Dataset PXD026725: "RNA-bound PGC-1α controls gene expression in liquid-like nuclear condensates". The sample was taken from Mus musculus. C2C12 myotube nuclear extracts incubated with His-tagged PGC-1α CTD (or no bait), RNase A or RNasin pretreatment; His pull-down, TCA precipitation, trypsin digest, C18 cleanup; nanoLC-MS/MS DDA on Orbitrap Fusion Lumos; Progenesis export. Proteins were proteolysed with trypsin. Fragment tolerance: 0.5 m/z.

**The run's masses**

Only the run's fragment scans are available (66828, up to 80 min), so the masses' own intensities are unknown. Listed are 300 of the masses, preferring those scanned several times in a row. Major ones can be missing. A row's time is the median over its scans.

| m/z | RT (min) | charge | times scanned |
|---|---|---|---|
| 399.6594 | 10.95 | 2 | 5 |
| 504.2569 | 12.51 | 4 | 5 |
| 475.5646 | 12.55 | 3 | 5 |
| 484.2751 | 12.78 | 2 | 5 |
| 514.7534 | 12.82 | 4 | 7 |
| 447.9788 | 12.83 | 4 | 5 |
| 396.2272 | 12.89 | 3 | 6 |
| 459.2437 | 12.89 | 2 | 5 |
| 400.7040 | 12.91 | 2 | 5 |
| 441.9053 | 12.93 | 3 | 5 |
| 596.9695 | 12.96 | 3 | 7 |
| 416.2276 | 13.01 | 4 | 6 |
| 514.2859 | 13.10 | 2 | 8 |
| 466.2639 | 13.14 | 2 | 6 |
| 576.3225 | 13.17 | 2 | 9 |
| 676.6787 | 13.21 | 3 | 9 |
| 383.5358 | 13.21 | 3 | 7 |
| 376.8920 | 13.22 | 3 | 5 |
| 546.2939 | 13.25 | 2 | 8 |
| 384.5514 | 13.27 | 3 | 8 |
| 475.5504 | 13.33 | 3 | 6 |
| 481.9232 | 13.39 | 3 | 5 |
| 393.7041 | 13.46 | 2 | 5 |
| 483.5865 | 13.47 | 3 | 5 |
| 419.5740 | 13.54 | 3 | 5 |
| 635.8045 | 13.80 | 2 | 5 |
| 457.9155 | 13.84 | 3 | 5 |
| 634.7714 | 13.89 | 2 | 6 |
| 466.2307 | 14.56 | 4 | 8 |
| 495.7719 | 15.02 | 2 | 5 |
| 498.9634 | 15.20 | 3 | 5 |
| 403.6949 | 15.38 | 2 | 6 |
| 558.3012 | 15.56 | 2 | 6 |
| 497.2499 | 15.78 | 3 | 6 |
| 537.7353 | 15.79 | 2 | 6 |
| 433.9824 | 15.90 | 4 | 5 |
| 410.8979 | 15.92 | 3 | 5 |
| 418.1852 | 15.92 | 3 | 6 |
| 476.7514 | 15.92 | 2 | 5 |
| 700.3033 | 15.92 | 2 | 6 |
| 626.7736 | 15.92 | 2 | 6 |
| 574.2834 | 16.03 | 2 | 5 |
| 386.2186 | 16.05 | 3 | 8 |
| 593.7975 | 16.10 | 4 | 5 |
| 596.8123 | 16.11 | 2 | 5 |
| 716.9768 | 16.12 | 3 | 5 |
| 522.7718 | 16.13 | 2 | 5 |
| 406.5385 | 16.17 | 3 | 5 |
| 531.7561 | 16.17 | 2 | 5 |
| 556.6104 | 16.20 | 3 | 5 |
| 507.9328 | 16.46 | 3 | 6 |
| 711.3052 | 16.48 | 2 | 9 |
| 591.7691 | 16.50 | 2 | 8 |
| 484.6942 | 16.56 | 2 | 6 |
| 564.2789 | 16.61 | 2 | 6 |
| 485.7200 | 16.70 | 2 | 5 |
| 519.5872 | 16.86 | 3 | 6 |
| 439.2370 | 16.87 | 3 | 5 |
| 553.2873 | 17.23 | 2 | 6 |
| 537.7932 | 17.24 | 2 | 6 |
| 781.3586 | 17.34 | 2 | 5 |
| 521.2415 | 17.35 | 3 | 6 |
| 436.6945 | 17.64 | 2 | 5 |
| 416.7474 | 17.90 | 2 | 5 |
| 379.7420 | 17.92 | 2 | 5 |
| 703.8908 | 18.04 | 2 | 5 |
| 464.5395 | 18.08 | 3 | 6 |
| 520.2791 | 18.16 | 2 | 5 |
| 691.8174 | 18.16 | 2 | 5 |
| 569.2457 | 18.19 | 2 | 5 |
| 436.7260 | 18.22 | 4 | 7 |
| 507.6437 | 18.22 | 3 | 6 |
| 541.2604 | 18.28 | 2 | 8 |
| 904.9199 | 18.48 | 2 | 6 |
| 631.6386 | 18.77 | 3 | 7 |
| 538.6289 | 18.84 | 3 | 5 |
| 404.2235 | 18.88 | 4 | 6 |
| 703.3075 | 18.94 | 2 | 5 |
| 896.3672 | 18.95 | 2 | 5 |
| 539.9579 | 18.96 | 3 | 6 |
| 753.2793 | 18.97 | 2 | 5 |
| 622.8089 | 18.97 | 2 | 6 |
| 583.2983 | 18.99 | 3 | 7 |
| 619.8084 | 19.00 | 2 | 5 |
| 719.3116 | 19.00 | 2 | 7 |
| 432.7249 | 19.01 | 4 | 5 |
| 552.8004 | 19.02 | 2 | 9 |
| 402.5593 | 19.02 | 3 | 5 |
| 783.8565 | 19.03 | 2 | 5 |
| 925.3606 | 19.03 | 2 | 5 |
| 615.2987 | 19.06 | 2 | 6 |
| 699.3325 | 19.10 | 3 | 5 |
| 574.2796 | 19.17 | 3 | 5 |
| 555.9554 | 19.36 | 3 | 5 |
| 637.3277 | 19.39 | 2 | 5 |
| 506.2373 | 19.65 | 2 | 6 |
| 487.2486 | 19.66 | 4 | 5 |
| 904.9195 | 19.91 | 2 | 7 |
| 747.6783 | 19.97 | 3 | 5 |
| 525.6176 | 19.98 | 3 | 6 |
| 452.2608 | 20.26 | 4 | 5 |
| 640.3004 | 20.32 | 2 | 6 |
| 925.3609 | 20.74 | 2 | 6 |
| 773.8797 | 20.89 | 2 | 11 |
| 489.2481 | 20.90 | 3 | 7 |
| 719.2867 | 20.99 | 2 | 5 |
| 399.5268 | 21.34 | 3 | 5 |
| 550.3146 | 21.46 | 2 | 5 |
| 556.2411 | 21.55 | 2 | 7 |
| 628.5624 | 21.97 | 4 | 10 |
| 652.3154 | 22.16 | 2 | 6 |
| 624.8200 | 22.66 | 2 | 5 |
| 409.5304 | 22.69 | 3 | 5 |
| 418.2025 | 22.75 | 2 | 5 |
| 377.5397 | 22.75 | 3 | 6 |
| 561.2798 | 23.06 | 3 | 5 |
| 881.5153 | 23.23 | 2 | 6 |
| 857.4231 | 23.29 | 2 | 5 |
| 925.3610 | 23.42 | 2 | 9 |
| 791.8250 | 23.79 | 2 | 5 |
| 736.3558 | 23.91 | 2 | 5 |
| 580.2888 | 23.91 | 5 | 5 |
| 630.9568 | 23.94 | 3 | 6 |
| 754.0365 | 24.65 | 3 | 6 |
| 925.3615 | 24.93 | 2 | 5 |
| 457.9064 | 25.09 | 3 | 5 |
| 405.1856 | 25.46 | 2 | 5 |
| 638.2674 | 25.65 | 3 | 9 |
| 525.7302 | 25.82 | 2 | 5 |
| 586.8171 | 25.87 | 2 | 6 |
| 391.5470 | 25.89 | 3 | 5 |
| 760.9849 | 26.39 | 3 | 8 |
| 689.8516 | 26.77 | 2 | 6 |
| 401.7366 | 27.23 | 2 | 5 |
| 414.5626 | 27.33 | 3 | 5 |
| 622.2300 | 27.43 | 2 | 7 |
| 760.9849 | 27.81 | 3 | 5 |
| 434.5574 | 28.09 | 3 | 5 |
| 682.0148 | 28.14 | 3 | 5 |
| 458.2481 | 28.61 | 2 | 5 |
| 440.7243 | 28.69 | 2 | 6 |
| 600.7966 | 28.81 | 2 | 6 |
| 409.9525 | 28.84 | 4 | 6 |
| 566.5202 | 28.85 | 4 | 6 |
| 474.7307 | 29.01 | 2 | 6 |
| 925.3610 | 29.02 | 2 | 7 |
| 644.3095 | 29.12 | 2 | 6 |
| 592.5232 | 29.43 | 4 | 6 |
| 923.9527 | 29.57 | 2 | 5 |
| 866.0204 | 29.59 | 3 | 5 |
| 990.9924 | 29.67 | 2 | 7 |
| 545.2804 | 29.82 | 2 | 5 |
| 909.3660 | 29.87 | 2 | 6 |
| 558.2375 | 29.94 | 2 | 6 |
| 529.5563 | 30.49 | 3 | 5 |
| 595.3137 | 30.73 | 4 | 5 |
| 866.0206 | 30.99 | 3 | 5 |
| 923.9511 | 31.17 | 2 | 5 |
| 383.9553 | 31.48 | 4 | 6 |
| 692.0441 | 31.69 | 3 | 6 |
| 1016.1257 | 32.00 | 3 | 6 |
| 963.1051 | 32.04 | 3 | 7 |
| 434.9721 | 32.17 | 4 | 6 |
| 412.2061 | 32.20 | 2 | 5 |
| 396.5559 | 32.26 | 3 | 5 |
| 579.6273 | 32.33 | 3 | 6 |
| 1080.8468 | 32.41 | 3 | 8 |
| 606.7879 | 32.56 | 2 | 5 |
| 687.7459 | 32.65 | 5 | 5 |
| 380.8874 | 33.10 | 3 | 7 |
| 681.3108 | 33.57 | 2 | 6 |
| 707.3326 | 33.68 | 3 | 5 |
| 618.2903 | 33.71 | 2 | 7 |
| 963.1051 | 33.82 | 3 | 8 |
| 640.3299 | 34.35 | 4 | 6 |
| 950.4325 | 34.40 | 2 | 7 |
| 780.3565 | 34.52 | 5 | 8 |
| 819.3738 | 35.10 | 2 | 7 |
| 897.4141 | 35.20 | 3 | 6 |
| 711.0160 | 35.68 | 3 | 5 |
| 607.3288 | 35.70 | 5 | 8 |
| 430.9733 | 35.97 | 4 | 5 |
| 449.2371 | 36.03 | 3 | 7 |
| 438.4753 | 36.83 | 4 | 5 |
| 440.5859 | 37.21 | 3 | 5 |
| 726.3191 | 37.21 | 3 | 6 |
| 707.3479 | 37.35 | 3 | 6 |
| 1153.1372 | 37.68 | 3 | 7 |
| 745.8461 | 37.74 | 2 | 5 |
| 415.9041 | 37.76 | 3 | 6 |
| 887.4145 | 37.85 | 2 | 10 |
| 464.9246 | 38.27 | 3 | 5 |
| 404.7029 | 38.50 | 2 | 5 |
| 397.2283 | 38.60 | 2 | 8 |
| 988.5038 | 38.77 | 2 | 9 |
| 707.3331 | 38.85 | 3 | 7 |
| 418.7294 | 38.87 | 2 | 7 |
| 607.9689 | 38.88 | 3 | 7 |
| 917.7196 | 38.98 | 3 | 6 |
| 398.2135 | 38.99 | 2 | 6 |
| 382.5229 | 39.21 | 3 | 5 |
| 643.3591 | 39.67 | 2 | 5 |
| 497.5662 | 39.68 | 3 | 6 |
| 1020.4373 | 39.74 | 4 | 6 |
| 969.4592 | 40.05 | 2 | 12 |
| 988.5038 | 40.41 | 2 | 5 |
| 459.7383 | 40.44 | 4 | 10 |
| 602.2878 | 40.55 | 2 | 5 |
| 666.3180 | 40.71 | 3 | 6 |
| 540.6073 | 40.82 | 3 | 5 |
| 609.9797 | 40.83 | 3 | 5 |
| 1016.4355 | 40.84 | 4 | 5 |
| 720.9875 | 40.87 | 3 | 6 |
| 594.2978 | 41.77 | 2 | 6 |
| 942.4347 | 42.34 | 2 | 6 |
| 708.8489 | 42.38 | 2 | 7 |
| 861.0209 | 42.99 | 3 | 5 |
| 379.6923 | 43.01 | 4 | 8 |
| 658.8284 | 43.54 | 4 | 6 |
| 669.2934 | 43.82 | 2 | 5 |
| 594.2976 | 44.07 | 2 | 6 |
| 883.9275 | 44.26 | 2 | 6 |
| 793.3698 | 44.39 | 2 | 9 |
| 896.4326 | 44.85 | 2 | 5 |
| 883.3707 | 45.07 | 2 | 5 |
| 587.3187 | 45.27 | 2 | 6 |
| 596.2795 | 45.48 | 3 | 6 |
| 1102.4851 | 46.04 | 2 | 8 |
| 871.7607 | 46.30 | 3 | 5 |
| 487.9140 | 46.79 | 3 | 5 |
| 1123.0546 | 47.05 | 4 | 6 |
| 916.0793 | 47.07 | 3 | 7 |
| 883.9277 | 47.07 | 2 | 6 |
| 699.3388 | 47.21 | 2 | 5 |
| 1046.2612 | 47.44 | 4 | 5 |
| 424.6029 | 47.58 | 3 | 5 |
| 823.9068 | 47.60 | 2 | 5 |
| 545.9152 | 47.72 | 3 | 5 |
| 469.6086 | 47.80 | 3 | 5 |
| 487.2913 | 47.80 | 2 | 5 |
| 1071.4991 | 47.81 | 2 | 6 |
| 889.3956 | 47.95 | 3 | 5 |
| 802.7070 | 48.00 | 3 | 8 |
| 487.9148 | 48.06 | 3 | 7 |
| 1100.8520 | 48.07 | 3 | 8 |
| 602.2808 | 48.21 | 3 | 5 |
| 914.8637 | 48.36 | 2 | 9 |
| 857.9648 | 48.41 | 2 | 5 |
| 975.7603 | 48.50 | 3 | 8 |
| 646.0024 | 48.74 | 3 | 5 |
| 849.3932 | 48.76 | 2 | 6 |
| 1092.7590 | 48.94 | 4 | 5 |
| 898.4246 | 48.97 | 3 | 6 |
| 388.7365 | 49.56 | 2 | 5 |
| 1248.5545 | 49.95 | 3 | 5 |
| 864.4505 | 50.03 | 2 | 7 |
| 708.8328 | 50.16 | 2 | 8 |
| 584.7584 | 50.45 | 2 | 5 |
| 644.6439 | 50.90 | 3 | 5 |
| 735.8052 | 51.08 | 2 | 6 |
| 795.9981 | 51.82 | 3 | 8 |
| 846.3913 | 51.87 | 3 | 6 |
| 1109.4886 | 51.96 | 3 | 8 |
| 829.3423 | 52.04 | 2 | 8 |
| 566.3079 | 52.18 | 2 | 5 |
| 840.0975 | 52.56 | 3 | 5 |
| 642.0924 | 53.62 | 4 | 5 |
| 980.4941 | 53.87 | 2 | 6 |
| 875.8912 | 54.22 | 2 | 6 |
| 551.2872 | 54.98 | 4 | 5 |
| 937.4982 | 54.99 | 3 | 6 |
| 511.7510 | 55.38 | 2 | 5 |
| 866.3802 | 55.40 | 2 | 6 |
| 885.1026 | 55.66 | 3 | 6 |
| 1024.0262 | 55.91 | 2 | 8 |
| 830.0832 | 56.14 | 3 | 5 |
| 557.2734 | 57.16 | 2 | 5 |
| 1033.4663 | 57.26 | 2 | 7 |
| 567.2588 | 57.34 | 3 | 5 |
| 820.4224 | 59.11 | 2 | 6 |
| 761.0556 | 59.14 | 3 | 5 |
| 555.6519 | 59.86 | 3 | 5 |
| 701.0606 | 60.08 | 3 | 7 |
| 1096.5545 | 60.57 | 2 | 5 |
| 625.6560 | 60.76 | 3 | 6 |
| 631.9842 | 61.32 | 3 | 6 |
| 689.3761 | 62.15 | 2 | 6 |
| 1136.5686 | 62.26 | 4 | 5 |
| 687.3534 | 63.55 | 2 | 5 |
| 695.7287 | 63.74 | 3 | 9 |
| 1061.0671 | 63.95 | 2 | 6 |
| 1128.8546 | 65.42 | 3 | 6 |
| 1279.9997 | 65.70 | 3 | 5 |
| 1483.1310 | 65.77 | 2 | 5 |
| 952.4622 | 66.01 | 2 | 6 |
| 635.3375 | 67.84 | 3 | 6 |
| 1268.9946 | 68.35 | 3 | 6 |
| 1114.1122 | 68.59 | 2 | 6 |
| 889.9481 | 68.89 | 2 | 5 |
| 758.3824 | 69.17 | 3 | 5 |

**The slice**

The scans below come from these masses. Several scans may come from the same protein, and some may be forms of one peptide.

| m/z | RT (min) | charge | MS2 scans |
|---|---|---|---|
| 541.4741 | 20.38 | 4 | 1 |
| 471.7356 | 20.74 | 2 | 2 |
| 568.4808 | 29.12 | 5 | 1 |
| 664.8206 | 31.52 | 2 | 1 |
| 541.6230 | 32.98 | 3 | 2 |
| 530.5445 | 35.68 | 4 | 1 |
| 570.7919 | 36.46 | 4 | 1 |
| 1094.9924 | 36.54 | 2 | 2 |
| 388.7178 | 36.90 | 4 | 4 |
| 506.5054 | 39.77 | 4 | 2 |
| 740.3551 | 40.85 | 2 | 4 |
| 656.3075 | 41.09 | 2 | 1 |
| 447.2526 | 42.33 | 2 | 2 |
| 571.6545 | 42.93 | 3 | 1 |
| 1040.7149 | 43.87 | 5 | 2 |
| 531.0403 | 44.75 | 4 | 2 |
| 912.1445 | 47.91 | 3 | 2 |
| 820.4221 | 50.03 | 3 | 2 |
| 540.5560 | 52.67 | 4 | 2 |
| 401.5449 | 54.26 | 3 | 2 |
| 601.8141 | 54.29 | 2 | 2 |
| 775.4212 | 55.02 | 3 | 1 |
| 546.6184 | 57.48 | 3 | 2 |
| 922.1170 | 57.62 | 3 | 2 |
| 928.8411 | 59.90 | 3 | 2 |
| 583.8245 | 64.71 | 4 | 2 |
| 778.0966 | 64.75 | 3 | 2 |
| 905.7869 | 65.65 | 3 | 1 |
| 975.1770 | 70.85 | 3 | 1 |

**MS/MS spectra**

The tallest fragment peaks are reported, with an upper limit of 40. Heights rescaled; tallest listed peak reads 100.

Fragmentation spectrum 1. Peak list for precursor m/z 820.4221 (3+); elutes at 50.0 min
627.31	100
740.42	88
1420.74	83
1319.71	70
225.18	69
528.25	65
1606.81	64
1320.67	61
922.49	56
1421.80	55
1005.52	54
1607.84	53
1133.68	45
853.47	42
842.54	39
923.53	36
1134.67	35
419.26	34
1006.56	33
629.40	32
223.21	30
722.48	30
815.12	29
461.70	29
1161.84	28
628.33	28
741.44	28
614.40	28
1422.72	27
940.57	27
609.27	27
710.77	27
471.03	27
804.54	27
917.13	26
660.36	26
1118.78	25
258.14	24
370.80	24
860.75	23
What it could be:
  HSSTDVLLSVTGEQYGRPISGQK: high, 99%
Ion assignments:
ion	m/z
y4	419.26
y6	629.40
y8	842.54
y9	1005.52
y10	1133.68
y12	1319.71
y12 2+	660.36
y13	1420.74
y15	1606.81
y16 2+	860.75
y17 2+	917.13
y22 2+	1161.84
b2	225.18
b5	528.25
b6	627.31
b7	740.42
b7 2+	370.80
b8	853.47
b9	940.57
b9 2+	471.03
y2-NH3	258.14
b6-H2O	609.27
b7-H2O	722.48
b9-H2O	922.49
y13 2+ or y20-H2O 3+	710.77
b6 M+1	628.33
b7 M+1	741.44
b9-H2O M+1	923.53
y9 M+1	1006.56
y10 M+1	1134.67
y12 M+1	1320.67
y13 M+1	1421.80
y15 M+1	1607.84

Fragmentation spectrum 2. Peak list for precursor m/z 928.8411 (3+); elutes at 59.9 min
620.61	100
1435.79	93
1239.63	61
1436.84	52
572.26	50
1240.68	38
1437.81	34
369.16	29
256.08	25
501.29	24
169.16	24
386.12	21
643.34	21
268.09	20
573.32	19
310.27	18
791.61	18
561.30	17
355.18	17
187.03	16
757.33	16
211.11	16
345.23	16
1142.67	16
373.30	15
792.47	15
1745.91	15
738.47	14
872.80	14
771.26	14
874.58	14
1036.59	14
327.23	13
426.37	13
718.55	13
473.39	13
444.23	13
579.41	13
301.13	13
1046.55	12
What it could be:
  VSSVVAEPVATPLVPVPPQVGSC(+57.02)KPGGR: fairly high, 90%
Ion assignments:
ion	m/z
y4	386.12
y11	1142.67
y11 2+	572.26
y12	1239.63
y12 2+	620.61
y14	1435.79
y14 2+	718.55
y17 2+	872.80
b2	187.03
b4	373.30
y4-NH3	369.16
b2-H2O	169.16
b3-H2O	256.08
b4-H2O	355.18
a4	345.23
a5	444.23
y12 M+1	1240.68
y14 M+1	1436.84

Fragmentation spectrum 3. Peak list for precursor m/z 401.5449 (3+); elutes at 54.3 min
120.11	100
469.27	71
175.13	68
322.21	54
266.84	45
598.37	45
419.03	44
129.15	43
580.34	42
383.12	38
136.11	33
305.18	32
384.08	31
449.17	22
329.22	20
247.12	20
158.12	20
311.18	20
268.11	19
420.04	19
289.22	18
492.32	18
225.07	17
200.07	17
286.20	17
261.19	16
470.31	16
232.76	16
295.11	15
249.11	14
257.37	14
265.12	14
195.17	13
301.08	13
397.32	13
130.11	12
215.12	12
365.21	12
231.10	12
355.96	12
What it could be:
  AKEYLEFFR: high, 99%
Ion assignments:
ion	m/z
y1	175.13
y2	322.21
y3	469.27
y4	598.37
b2	200.07
b3	329.22
b4	492.32
b4 2+	247.12
y1-NH3	158.12
b3-H2O	311.18
Imm-F	120.11
Imm-Y	136.11
y3 M+1	470.31

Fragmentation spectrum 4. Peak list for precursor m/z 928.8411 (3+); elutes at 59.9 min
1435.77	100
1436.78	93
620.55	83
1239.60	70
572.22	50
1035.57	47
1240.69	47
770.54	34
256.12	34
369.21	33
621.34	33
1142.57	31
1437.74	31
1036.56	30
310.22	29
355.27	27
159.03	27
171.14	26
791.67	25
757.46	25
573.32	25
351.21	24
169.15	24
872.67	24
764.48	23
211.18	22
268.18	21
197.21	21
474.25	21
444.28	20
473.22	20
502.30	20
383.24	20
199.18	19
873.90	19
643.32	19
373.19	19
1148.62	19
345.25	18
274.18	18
Same precursor as scan 2 and at about the same time. The peaks in common include that scan's b4, y11, y11 2+, y12, y12 2+ and y14.
What it could be:
  VSSVVAEPVATPLVPVPPQVGSC(+57.02)KPGGR: low, 60%
Ion assignments:
ion	m/z
y11	1142.57
y11 2+	572.22
y12	1239.60
y12 2+	620.55
y14	1435.77
b3	274.18
b4	373.19
y4-NH3	369.21
b2-H2O	169.15
b3-H2O	256.12
b4-H2O	355.27
b16-H2O 2+	764.48
a2	159.03
a4	345.25
a5	444.28
y12 M+1	1240.69
y14 M+1	1436.78

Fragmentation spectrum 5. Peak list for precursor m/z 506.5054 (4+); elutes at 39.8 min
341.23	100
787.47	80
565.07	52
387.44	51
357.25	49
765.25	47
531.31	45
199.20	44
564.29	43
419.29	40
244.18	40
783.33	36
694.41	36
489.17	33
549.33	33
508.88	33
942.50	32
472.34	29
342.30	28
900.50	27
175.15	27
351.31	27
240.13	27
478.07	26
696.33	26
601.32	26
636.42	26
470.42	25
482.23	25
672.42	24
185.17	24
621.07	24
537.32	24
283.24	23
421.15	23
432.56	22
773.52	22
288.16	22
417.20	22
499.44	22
What it could be:
  EDHGQESLLAGLHGTHPPK: high, 99%
Ion assignments:
ion	m/z
y2	244.18
y3	341.23
y4 2+	240.13
y6	636.42
y7 2+	387.44
y9 2+	472.34
y11 2+	564.29
y12 2+	621.07
b6	696.33
b7	783.33
b13 2+	694.41
b4-H2O	421.15
b7-H2O	765.25
b15 2+ or y7	773.52

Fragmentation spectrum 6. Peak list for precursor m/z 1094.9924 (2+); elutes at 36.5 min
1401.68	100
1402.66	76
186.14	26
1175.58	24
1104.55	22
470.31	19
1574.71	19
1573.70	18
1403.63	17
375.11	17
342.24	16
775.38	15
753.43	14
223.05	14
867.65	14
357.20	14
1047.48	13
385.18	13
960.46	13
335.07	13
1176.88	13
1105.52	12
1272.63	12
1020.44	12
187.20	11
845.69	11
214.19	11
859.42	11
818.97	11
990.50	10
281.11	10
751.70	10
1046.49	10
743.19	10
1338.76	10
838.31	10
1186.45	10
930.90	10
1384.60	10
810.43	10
What it could be:
  SGETLQGDPEAGSTEQGC(+57.02)PLR: fairly high, 90%
Ion assignments:
ion	m/z
y3	385.18
y7	859.42
y8	960.46
y9	1047.48
y10	1104.55
y11	1175.58
y13	1401.68
y15	1573.70
b4	375.11
y13-NH3	1384.60
b4-H2O	357.20
b5-H2O	470.31
y10 M+1	1105.52
y13 M+1	1402.66
y15 M+1	1574.71

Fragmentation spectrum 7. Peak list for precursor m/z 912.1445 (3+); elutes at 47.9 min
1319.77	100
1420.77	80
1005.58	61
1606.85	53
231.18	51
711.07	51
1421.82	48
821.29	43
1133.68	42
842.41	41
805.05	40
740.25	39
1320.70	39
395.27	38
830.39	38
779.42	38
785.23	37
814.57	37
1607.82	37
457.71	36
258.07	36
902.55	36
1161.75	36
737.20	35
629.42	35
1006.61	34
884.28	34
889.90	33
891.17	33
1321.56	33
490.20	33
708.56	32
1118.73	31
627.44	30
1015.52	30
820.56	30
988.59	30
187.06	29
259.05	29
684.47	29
Relative to scan 1, the neutral mass is about 275.17 Da heavier. The peaks in common include scan 1's y6, y8, y9, y10, y12, y13, y15 and y22 2+. Moved by the same mass: that scan's b6 to 902.55 (b8 here), b7 to 1015.52 (b9 here).
What it could be:
  FKHSSTDVLLSVTGEQYGRPISGQK: high, 99%
Ion assignments:
ion	m/z
y6	629.42
y8	842.41
y9	1005.58
y10	1133.68
y12	1319.77
y13	1420.77
y13 2+	711.07
y15	1606.85
y22 2+	1161.75
y23 3+	820.56
b8	902.55
b9	1015.52
b13 2+	708.56
b14 2+	737.20
y9-NH3	988.59
b3-H2O	395.27
y9 M+1	1006.61
y12 M+1	1320.70
y13 M+1	1421.82
y15 M+1	1607.82

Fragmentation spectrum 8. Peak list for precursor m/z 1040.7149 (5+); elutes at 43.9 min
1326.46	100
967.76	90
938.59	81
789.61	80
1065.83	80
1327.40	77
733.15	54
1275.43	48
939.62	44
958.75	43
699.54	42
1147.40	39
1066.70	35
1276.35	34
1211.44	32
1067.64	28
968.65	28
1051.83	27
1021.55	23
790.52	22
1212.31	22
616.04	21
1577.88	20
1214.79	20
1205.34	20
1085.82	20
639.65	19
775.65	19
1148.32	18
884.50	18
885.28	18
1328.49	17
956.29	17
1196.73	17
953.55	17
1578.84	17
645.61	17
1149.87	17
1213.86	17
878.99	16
What it could be: no reliable match

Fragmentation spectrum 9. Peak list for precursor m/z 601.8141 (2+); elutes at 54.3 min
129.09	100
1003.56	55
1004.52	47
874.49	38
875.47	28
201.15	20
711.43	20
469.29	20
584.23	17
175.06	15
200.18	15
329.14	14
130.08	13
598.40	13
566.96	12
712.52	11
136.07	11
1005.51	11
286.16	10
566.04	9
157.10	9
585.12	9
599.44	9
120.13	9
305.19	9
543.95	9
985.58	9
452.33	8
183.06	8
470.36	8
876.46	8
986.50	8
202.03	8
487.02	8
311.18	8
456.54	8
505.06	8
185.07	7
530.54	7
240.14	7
Same neutral mass as scan 3, in a different charge state and at about the same time. The peaks in common include that scan's b2, b3, y1, y3 and y4.
What it could be:
  AKEYLEFFR: high, 99%
Ion assignments:
ion	m/z
y1	175.06
y3	469.29
y4	598.40
y5	711.43
y6	874.49
y7	1003.56
b2	200.18
b3	329.14
y1-H2O	157.10
y2-NH3	305.19
y3-NH3	452.33
y7-H2O	985.58
b2-NH3	183.06
b3-H2O	311.18
Imm-F	120.13
Imm-Y	136.07
y3 M+1	470.36
y5 M+1	712.52

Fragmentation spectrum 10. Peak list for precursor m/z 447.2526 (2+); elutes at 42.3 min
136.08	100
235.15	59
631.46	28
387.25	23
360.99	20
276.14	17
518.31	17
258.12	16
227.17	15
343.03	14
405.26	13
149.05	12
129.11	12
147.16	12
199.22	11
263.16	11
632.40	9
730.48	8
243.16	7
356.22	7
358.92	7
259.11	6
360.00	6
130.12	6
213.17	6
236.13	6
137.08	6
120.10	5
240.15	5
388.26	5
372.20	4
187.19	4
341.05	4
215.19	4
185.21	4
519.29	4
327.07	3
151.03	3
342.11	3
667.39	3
What it could be:
  YVLLEEK: high, 99%
Ion assignments:
ion	m/z
y1	147.16
y2	276.14
y3	405.26
y4	518.31
y5	631.46
y6	730.48
b2	263.16
y1-H2O	129.11
y2-H2O	258.12
y3-H2O	387.25
a2	235.15
y4 M+1	519.29
y5 M+1	632.40

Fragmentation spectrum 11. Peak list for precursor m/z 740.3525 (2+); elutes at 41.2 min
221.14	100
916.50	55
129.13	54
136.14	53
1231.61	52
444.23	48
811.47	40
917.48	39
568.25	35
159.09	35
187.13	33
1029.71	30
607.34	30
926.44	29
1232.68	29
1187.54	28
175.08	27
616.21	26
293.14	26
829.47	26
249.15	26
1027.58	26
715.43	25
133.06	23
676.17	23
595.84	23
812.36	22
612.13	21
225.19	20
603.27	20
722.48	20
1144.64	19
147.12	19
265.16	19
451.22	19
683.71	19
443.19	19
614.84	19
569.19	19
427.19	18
What it could be:
  TFSDISNFGAHQR: high, 99%
Ion assignments:
ion	m/z
y1	175.08
y5	568.25
y6	715.43
y7	829.47
y8	916.50
y9	1029.71
y10	1144.64
y11	1231.61
b2	249.15
b4	451.22
y11-H2O 2+	607.34
a2	221.14
y8 M+1	917.48
y11 M+1	1232.68

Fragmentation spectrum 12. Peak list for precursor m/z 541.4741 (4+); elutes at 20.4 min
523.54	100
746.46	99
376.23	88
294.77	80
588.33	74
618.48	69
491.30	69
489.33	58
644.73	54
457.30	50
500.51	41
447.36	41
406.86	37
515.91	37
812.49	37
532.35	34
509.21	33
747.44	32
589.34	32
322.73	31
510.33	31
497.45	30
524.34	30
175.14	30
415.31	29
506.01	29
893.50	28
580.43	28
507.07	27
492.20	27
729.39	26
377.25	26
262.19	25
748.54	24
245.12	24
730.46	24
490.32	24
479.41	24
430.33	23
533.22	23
What it could be:
  HFKDEEEDEEEASPDGSGR: fairly high, 90%
Ion assignments:
ion	m/z
y1	175.14
y4	376.23
y5	491.30
y6	588.33
y6 2+	294.77
y8	746.46
b8 2+	515.91
b9 2+	580.43
y8-NH3	729.39
b10 2+ or b17 3+	644.73
y4 M+1	377.25
y5 M+1	492.20
y6 M+1	589.34
y8 M+1	747.44

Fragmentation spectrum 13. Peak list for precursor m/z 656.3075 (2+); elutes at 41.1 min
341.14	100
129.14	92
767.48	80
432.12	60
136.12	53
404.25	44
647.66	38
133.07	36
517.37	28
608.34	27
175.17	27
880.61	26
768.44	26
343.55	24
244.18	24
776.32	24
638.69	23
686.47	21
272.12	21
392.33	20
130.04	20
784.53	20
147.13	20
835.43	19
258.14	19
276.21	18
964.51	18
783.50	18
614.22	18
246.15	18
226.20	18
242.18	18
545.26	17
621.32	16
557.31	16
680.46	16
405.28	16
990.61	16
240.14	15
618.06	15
What it could be:
  (-17.03)-QC(+57.02)C(+57.02)ISYLKEK: high, 99%
Ion assignments:
ion	m/z
y1	147.13
y2	276.21
y3	404.25
y4	517.37
y5	680.46
y5 2+	341.14
y6	767.48
y7	880.61
b2	272.12
b3	432.12
b4	545.26
y1-H2O	129.14
y2-H2O	258.14
b5-H2O	614.22
a2	244.18
parent-H2O 2+	647.66
Imm-Y	136.12
y3 M+1	405.28
y6 M+1	768.44

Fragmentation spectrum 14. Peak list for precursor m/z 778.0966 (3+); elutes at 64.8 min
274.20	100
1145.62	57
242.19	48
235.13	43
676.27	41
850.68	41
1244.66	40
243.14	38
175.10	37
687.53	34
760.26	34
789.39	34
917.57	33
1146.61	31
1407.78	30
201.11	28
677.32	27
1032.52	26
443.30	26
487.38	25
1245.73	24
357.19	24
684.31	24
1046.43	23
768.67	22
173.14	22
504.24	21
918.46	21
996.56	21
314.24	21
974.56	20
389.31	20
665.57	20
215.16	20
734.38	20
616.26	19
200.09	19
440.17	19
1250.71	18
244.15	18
What it could be:
  LKTVLELQYVLDKLGDDDVR: high, 99%
Ion assignments:
ion	m/z
y1	175.10
y2	274.20
y3	389.31
y4	504.24
y6	676.27
y7	789.39
y8	917.57
y9	1032.52
y10	1145.62
y11	1244.66
y12	1407.78
y13 2+	768.67
y18 2+	1046.43
b2	242.19
b6	684.31
y8 M+1	918.46
y10 M+1	1146.61
y11 M+1	1245.73

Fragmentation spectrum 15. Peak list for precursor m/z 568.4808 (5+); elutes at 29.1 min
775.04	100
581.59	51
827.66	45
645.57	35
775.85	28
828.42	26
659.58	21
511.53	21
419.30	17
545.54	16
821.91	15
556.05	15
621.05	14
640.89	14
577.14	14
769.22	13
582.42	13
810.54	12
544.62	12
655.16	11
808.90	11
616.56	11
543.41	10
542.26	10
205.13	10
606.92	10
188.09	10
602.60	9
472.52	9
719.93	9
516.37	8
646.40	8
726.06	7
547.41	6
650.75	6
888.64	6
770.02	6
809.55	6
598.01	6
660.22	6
What it could be: unidentified

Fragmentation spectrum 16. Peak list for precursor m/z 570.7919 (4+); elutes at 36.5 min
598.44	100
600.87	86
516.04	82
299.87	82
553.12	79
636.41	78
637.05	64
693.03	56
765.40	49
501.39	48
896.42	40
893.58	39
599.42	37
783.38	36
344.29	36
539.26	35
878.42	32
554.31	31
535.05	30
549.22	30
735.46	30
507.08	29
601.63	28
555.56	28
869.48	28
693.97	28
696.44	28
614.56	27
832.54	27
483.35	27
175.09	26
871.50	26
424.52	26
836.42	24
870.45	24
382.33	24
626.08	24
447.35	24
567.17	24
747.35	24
Against scan 5, this peptide measures about 257.15 Da heavier. The peaks in common include that scan's b6 and b7. Shifted by that mass, divided by the ion's charge: scan 5's y2 to 501.39 (y4 here), y3 to 598.44 (y5 here), y6 to 893.58 (y8 here), y9 2+ to 600.87 (y11 2+ here), y11 2+ to 693.03 (y13 2+ here).
What it could be:
  EDHGQESLLAGLHGTHPPKTR: high, 99%
Ion assignments:
ion	m/z
y1	175.09
y4	501.39
y5	598.44
y5 2+	299.87
y6	735.46
y7	836.42
y8	893.58
y8 2+	447.35
y11 2+	600.87
y12 2+	636.41
y13 2+	693.03
b5	567.17
b6	696.44
b7	783.38
b8	896.42
b12 2+	626.08
y4-H2O	483.35
b8-H2O	878.42
b3 or y10 3+	382.33
y9 2+ or b15 3+	516.04
y5 M+1	599.42

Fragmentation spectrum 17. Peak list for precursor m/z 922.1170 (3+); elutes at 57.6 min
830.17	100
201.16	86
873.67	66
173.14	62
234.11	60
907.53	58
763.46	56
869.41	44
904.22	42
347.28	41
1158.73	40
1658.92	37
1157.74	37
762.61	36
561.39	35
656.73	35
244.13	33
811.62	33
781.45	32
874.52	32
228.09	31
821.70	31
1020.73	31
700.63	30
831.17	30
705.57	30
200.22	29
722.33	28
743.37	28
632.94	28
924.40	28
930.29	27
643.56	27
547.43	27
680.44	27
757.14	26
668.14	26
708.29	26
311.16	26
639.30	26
What it could be:
  AEEGYENLLSPSDM(+15.99)AHIKSDTLISK: fairly high, 90%
Ion assignments:
ion	m/z
y2	234.11
y3	347.28
y5	561.39
y7	763.46
y12 2+	680.44
y14 2+	781.45
y15	1658.92
y15 2+	830.17
y16 2+	873.67
y17 2+	930.29
b2	201.16
b18 3+	668.14
a2	173.14

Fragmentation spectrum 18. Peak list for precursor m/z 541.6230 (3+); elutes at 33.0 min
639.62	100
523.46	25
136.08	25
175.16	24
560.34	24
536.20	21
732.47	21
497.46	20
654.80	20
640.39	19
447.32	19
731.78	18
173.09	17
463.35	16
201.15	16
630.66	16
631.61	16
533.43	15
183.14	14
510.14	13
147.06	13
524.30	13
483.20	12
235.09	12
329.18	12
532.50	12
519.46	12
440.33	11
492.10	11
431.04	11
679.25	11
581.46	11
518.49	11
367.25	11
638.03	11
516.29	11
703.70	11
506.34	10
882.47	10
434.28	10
What it could be:
  C(+57.02)GQPIRLTHINTGR: high, 99%
Ion assignments:
ion	m/z
y1	175.16
y4	447.32
y5	560.34
y11 2+	639.62
y12 2+	703.70
b9 2+	532.50
b3-NH3	329.18
b9-H2O 2+	523.46

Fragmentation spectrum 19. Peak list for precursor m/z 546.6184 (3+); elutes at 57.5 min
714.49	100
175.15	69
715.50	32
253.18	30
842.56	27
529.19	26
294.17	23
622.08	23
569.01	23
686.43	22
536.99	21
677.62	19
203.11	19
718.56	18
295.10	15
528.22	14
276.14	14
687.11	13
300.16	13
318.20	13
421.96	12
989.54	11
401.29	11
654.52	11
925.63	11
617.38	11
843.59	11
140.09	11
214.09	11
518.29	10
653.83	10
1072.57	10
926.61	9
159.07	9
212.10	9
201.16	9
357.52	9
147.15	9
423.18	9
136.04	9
What it could be:
  AMEGIFM(+15.99)KPSELLR: high, 99%
Ion assignments:
ion	m/z
y1	175.15
y3	401.29
y3 2+	201.16
y5	617.38
y6	714.49
y7	842.56
y7 2+	421.96
y8	989.54
y9 2+	569.01
y11 2+	653.83
y12 2+	718.56
b2	203.11
y6 M+1	715.50
y7 M+1	843.59

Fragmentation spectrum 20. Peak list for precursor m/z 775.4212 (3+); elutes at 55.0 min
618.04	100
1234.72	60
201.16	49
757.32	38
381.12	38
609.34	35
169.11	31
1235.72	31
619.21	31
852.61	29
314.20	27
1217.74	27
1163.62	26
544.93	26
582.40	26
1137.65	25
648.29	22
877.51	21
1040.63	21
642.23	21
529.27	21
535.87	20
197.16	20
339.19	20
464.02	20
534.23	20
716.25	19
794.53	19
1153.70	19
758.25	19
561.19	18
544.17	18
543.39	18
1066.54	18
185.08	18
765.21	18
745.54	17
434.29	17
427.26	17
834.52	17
What it could be:
  VEPVPSTPSPVPPSTPLLSAHSK: fairly high, 90%
Ion assignments:
ion	m/z
y5	529.27
y8	852.61
y10	1040.63
y11	1137.65
y12	1234.72
y12 2+	618.04
y14 2+	716.25
b6	609.34
y8-H2O	834.52
a2	201.16
y12 M+1	1235.72

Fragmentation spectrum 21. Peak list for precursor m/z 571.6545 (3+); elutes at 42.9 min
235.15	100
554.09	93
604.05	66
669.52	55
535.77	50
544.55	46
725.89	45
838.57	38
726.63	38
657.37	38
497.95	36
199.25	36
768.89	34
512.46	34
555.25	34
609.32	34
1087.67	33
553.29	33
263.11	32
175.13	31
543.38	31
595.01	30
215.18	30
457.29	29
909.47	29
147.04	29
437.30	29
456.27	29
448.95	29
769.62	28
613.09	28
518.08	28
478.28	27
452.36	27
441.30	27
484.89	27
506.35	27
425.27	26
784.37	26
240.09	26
What it could be:
  YVLLEEKTKELGYK: fairly high, 90%
Ion assignments:
ion	m/z
y1	147.04
y5	609.32
y7	838.57
y10 2+	613.09
y11 2+	669.52
y12 2+	725.89
b2	263.11
b9 2+	553.29
b13 2+	784.37
a2	235.15

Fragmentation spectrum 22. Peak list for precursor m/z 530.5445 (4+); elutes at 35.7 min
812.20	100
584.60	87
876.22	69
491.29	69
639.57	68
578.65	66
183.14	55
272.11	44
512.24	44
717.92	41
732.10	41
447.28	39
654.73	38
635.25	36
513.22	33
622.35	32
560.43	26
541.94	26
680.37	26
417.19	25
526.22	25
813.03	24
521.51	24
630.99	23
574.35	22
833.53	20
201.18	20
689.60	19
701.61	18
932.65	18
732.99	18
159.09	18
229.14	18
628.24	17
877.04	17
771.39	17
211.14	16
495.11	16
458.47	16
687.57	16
Relative to scan 18, the neutral mass is about 496.30 Da heavier. Recurring here: that scan's y4, y5 and y11 2+.
What it could be:
  GTPIKC(+57.02)GQPIRLTHINTGR: high, 99%
Ion assignments:
ion	m/z
y4	447.28
y5	560.43
y11 2+	639.57
y13 2+	732.10
y14 2+	812.20
y14 3+	541.94
y15 2+	876.22
y15 3+	584.60
y16 2+	932.65
y16 3+	622.35
y17 3+	654.73
b2	159.09
y6-NH3	680.37
b14-H2O 2+	771.39
parent-H2O 4+	526.22

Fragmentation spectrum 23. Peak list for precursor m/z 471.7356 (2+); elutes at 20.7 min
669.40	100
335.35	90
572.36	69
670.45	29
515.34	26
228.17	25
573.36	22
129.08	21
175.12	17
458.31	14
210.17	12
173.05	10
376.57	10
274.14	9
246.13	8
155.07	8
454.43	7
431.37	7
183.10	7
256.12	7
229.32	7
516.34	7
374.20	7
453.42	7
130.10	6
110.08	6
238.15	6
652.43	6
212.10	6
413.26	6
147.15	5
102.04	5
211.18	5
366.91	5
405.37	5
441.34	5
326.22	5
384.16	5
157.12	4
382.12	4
What it could be:
  GGEPSSGPVR: fairly high, 85%
Ion assignments:
ion	m/z
y1	175.12
y2	274.14
b7	572.36
b8	669.40
y1-H2O	157.12
y5 or b6	515.34
b7 M+1	573.36
b8 M+1	670.45

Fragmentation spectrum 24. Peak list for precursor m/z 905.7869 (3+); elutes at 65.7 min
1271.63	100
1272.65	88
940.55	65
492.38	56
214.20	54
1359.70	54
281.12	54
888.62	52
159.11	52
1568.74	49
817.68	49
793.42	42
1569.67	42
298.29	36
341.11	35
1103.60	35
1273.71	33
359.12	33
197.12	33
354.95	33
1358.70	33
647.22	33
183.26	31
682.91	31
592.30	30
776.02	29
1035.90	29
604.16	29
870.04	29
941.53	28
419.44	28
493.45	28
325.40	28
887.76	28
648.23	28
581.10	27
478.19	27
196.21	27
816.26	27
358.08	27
What it could be: unknown

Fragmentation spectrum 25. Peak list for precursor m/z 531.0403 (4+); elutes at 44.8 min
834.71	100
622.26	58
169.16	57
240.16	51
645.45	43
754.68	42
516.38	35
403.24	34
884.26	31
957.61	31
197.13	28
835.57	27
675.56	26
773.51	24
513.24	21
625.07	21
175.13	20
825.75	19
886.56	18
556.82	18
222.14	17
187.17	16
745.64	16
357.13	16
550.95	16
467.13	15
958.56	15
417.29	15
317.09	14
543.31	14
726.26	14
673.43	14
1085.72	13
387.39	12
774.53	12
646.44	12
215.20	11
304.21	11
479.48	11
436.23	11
What it could be:
  EKPVC(+57.02)GTTYKALKEIVER: high, 99%
Ion assignments:
ion	m/z
y1	175.13
y2	304.21
y3	403.24
y4	516.38
y5	645.45
y6	773.51
y6 2+	387.39
y7	886.56
y8	957.61
y8 2+	479.48
y9	1085.72
y9 2+	543.31
y10 2+	625.07
y10 3+	417.29
y11 2+	675.56
y12 2+	726.26
y13 2+	754.68
y14 2+	834.71
y14 3+	556.82
y15 2+	884.26
y16 3+	622.26
y13-H2O 2+	745.64
b2-H2O	240.16
b4-H2O	436.23
y5 M+1	646.44
y6 M+1	774.53
y8 M+1	958.56

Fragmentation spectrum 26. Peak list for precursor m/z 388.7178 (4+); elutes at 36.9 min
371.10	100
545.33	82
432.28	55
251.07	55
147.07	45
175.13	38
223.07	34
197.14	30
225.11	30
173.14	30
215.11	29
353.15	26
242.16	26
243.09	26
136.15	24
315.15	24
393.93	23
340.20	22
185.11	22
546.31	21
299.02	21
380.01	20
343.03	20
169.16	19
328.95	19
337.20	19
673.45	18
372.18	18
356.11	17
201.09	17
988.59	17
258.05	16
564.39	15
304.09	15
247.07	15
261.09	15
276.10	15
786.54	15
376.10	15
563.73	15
What it could be:
  LAELHSDLKIQER: high, 99%
Ion assignments:
ion	m/z
y1	175.13
y2	304.09
y3	432.28
y4	545.33
y5	673.45
y6	786.54
y6 2+	393.93
y8	988.59
y9 2+	563.73
y9 3+	376.10
b2	185.11
b5	564.39

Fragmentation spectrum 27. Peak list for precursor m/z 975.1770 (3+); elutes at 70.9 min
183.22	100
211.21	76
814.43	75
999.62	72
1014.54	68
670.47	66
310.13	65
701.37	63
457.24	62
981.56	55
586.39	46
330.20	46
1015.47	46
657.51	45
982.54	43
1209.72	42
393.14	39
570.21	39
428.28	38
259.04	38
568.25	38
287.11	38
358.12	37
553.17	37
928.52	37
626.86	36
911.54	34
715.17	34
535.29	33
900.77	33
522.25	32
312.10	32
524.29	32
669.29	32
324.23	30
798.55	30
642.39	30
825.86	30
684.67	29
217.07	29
What it could be:
  TDLKQGLSGVPILSEEELSLLDEFYK: fairly high, 90%
Ion assignments:
ion	m/z
y2	310.13
y3	457.24
y5	701.37
y6	814.43
y8	1014.54
b2	217.07
b3	330.20
b10	999.62
b12	1209.72
b10-H2O	981.56
b5 or y4	586.39
b16-H2O 2+ or b16-NH3 2+	825.86
b10-H2O M+1	982.54
y8 M+1	1015.47

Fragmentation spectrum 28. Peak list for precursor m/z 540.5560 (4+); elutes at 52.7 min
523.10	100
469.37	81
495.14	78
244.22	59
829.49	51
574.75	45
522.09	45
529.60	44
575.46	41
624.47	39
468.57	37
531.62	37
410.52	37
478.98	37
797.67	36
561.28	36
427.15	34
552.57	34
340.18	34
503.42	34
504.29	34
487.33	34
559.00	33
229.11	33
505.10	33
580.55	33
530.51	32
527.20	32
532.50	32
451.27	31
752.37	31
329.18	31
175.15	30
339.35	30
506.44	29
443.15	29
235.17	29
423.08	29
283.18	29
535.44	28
What it could be:
  RPKPLIDPAC(+57.02)ITSIQPGAPK: fairly high, 90%
Ion assignments:
ion	m/z
y2	244.22
y5	469.37
y5 2+	235.17
y8	797.67
y10 2+	506.44
b9 2+	495.14
b10 2+	574.75

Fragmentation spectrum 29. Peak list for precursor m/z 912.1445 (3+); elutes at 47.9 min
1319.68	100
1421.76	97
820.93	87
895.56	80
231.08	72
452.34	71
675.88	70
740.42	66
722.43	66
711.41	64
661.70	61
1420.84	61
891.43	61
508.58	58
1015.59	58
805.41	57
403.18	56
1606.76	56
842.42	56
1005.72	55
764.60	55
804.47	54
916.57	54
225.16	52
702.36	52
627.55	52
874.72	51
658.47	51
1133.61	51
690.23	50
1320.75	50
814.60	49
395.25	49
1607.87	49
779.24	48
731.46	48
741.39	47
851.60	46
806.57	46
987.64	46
Same precursor as scan 7 and at about the same time. Shared peaks include that scan's b9, y8, y9, y10, y12, y13 and y15.
What it could be:
  FKHSSTDVLLSVTGEQYGRPISGQK: fairly high, 90%
Ion assignments:
ion	m/z
y8	842.42
y9	1005.72
y10	1133.61
y12	1319.68
y13	1420.84
y15	1606.76
b9	1015.59
b9 2+	508.58
b3-H2O	395.25
y12 M+1	1320.75
y15 M+1	1607.87

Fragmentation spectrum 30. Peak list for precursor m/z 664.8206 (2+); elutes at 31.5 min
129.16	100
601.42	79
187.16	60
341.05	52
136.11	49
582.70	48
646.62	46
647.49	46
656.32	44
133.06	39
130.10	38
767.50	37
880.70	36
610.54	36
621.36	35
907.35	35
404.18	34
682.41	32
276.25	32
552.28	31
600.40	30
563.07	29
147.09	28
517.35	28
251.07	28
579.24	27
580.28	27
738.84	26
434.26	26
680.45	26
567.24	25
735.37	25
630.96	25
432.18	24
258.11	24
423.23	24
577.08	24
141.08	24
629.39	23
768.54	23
Against scan 13, the neutral mass is about 17.03 Da heavier. The peaks in common include scan 13's y1, y2, y3, y4, y5, y5 2+, y6 and y7.
What it could be:
  QC(+57.02)C(+57.02)ISYLKEK: high, 99%
Ion assignments:
ion	m/z
y1	147.09
y2	276.25
y3	404.18
y4	517.35
y5	680.45
y5 2+	341.05
y6	767.50
y7	880.70
y1-H2O	129.16
y2-H2O	258.11
b3-NH3	432.18
Imm-Y	136.11
y6 M+1	768.54

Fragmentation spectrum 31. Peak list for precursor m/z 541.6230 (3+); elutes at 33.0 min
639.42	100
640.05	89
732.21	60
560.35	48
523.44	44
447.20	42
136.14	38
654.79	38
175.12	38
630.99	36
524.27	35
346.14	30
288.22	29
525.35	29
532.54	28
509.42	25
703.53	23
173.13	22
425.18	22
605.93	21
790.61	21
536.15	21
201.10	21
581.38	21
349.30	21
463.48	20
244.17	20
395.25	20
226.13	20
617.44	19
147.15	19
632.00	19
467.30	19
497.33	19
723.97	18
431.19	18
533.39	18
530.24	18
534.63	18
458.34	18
Same precursor as scan 18 and at about the same time. The peaks in common include that scan's b9 2+, y1, y4, y5, y11 2+ and y12 2+.
What it could be:
  C(+57.02)GQPIRLTHINTGR: high, 99%
Ion assignments:
ion	m/z
y1	175.12
y4	447.20
y5	560.35
y11 2+	639.42
y12 2+	703.53
y13 2+	732.21
b3	346.14
b9 2+	532.54
b11 3+	431.19
b9-H2O 2+	523.44
y6 2+ or b9-H2O 3+	349.30

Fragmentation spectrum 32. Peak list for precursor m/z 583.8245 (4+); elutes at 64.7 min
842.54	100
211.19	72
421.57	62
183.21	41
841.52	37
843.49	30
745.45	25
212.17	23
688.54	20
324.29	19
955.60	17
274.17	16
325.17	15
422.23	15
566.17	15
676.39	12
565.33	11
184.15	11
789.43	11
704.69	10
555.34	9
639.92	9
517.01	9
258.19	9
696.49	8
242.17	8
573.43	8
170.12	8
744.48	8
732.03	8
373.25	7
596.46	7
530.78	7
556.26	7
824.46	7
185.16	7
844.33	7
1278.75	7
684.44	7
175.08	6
Same neutral mass as scan 14, at another charge and at about the same time. The peaks in common include that scan's b2, b6, y1, y2, y6 and y7.
What it could be:
  LKTVLELQYVLDKLGDDDVR: fairly high, 90%
Ion assignments:
ion	m/z
y1	175.08
y2	274.17
y6	676.39
y7	789.43
y9 2+	517.01
y10 2+	573.43
y12 2+	704.69
b2	242.17
b5	555.34
b6	684.44

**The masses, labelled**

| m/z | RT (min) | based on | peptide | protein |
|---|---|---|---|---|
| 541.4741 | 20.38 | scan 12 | HFKDEEEDEEEASPDGSGR | Zbtb7a |
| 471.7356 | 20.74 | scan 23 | GGEPSSGPVR | Crlf1 |
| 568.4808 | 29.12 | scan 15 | unassigned | - |
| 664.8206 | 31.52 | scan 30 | QC(+57.02)C(+57.02)ISYLKEK | Fbln2 |
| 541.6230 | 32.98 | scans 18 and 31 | C(+57.02)GQPIRLTHINTGR | Sdf2 |
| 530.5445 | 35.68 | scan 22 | GTPIKC(+57.02)GQPIRLTHINTGR | Sdf2 |
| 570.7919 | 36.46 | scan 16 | EDHGQESLLAGLHGTHPPKTR | Znf691 |
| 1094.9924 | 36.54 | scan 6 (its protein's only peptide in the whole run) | SGETLQGDPEAGSTEQGC(+57.02)PLR | Adamtsl4 (rests on one peptide) |
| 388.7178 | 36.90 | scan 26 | LAELHSDLKIQER | Lrpap1 |
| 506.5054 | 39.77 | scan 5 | EDHGQESLLAGLHGTHPPK | Znf691 |
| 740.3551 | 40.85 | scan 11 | TFSDISNFGAHQR | Znf691 |
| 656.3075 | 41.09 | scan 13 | (-17.03)-QC(+57.02)C(+57.02)ISYLKEK | Fbln2 |
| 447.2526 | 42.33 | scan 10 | YVLLEEK | Lrpap1 |
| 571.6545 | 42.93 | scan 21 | YVLLEEKTKELGYK | Lrpap1 |
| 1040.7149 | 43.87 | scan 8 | unassigned | - |
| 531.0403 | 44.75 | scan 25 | EKPVC(+57.02)GTTYKALKEIVER | Caprin1 |
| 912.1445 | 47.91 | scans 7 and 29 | FKHSSTDVLLSVTGEQYGRPISGQK | Sdf2 |
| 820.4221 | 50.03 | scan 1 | HSSTDVLLSVTGEQYGRPISGQK | Sdf2 |
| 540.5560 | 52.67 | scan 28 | RPKPLIDPAC(+57.02)ITSIQPGAPK | Pak4 |
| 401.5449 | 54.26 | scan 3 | AKEYLEFFR | Zbtb7a |
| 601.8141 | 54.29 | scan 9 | AKEYLEFFR | Zbtb7a |
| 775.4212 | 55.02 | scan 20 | VEPVPSTPSPVPPSTPLLSAHSK | Amot |
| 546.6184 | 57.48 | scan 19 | AMEGIFM(+15.99)KPSELLR | Sdf2 |
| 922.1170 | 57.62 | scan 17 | AEEGYENLLSPSDM(+15.99)AHIKSDTLISK | Lrpap1 |
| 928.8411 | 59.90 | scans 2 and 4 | VSSVVAEPVATPLVPVPPQVGSC(+57.02)KPGGR | Zmat3 |
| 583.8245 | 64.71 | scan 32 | LKTVLELQYVLDKLGDDDVR | Caprin1 |
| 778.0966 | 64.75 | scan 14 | LKTVLELQYVLDKLGDDDVR | Caprin1 |
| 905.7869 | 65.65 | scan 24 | unassigned | - |
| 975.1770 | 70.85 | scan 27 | TDLKQGLSGVPILSEEELSLLDEFYK | Caprin1 |

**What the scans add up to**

- Scans 1, 7, 18, 19, 22, 29 and 31: 5 peptides of Stromal cell-derived factor 2 (Sdf2, Q9DCT5). These scans cover residues 83-101, 150-174 and 190-203 of its 211 residues.
- Scans 3, 9 and 12: 2 peptides of Zinc finger and BTB domain-containing protein 7A (Zbtb7a, O88939). These scans cover residues 157-165 and 525-543 of its 569 residues.
- Scans 5, 11 and 16: 3 peptides of Zinc finger protein 691 (Znf691, Q3TDE8). These scans cover residues 37-57 and 231-243 of its 283 residues.
- Scans 10, 17, 21 and 26: 4 peptides of Alpha-2-macroglobulin receptor-associated protein (Lrpap1, P55302). These scans cover residues 79-91, 199-223 and 327-340 of its 360 residues.
- Scans 14, 25, 27 and 32: 3 peptides of Caprin-1 (Caprin1, Q60865). These scans cover residues 144-189 and 220-237 of its 707 residues.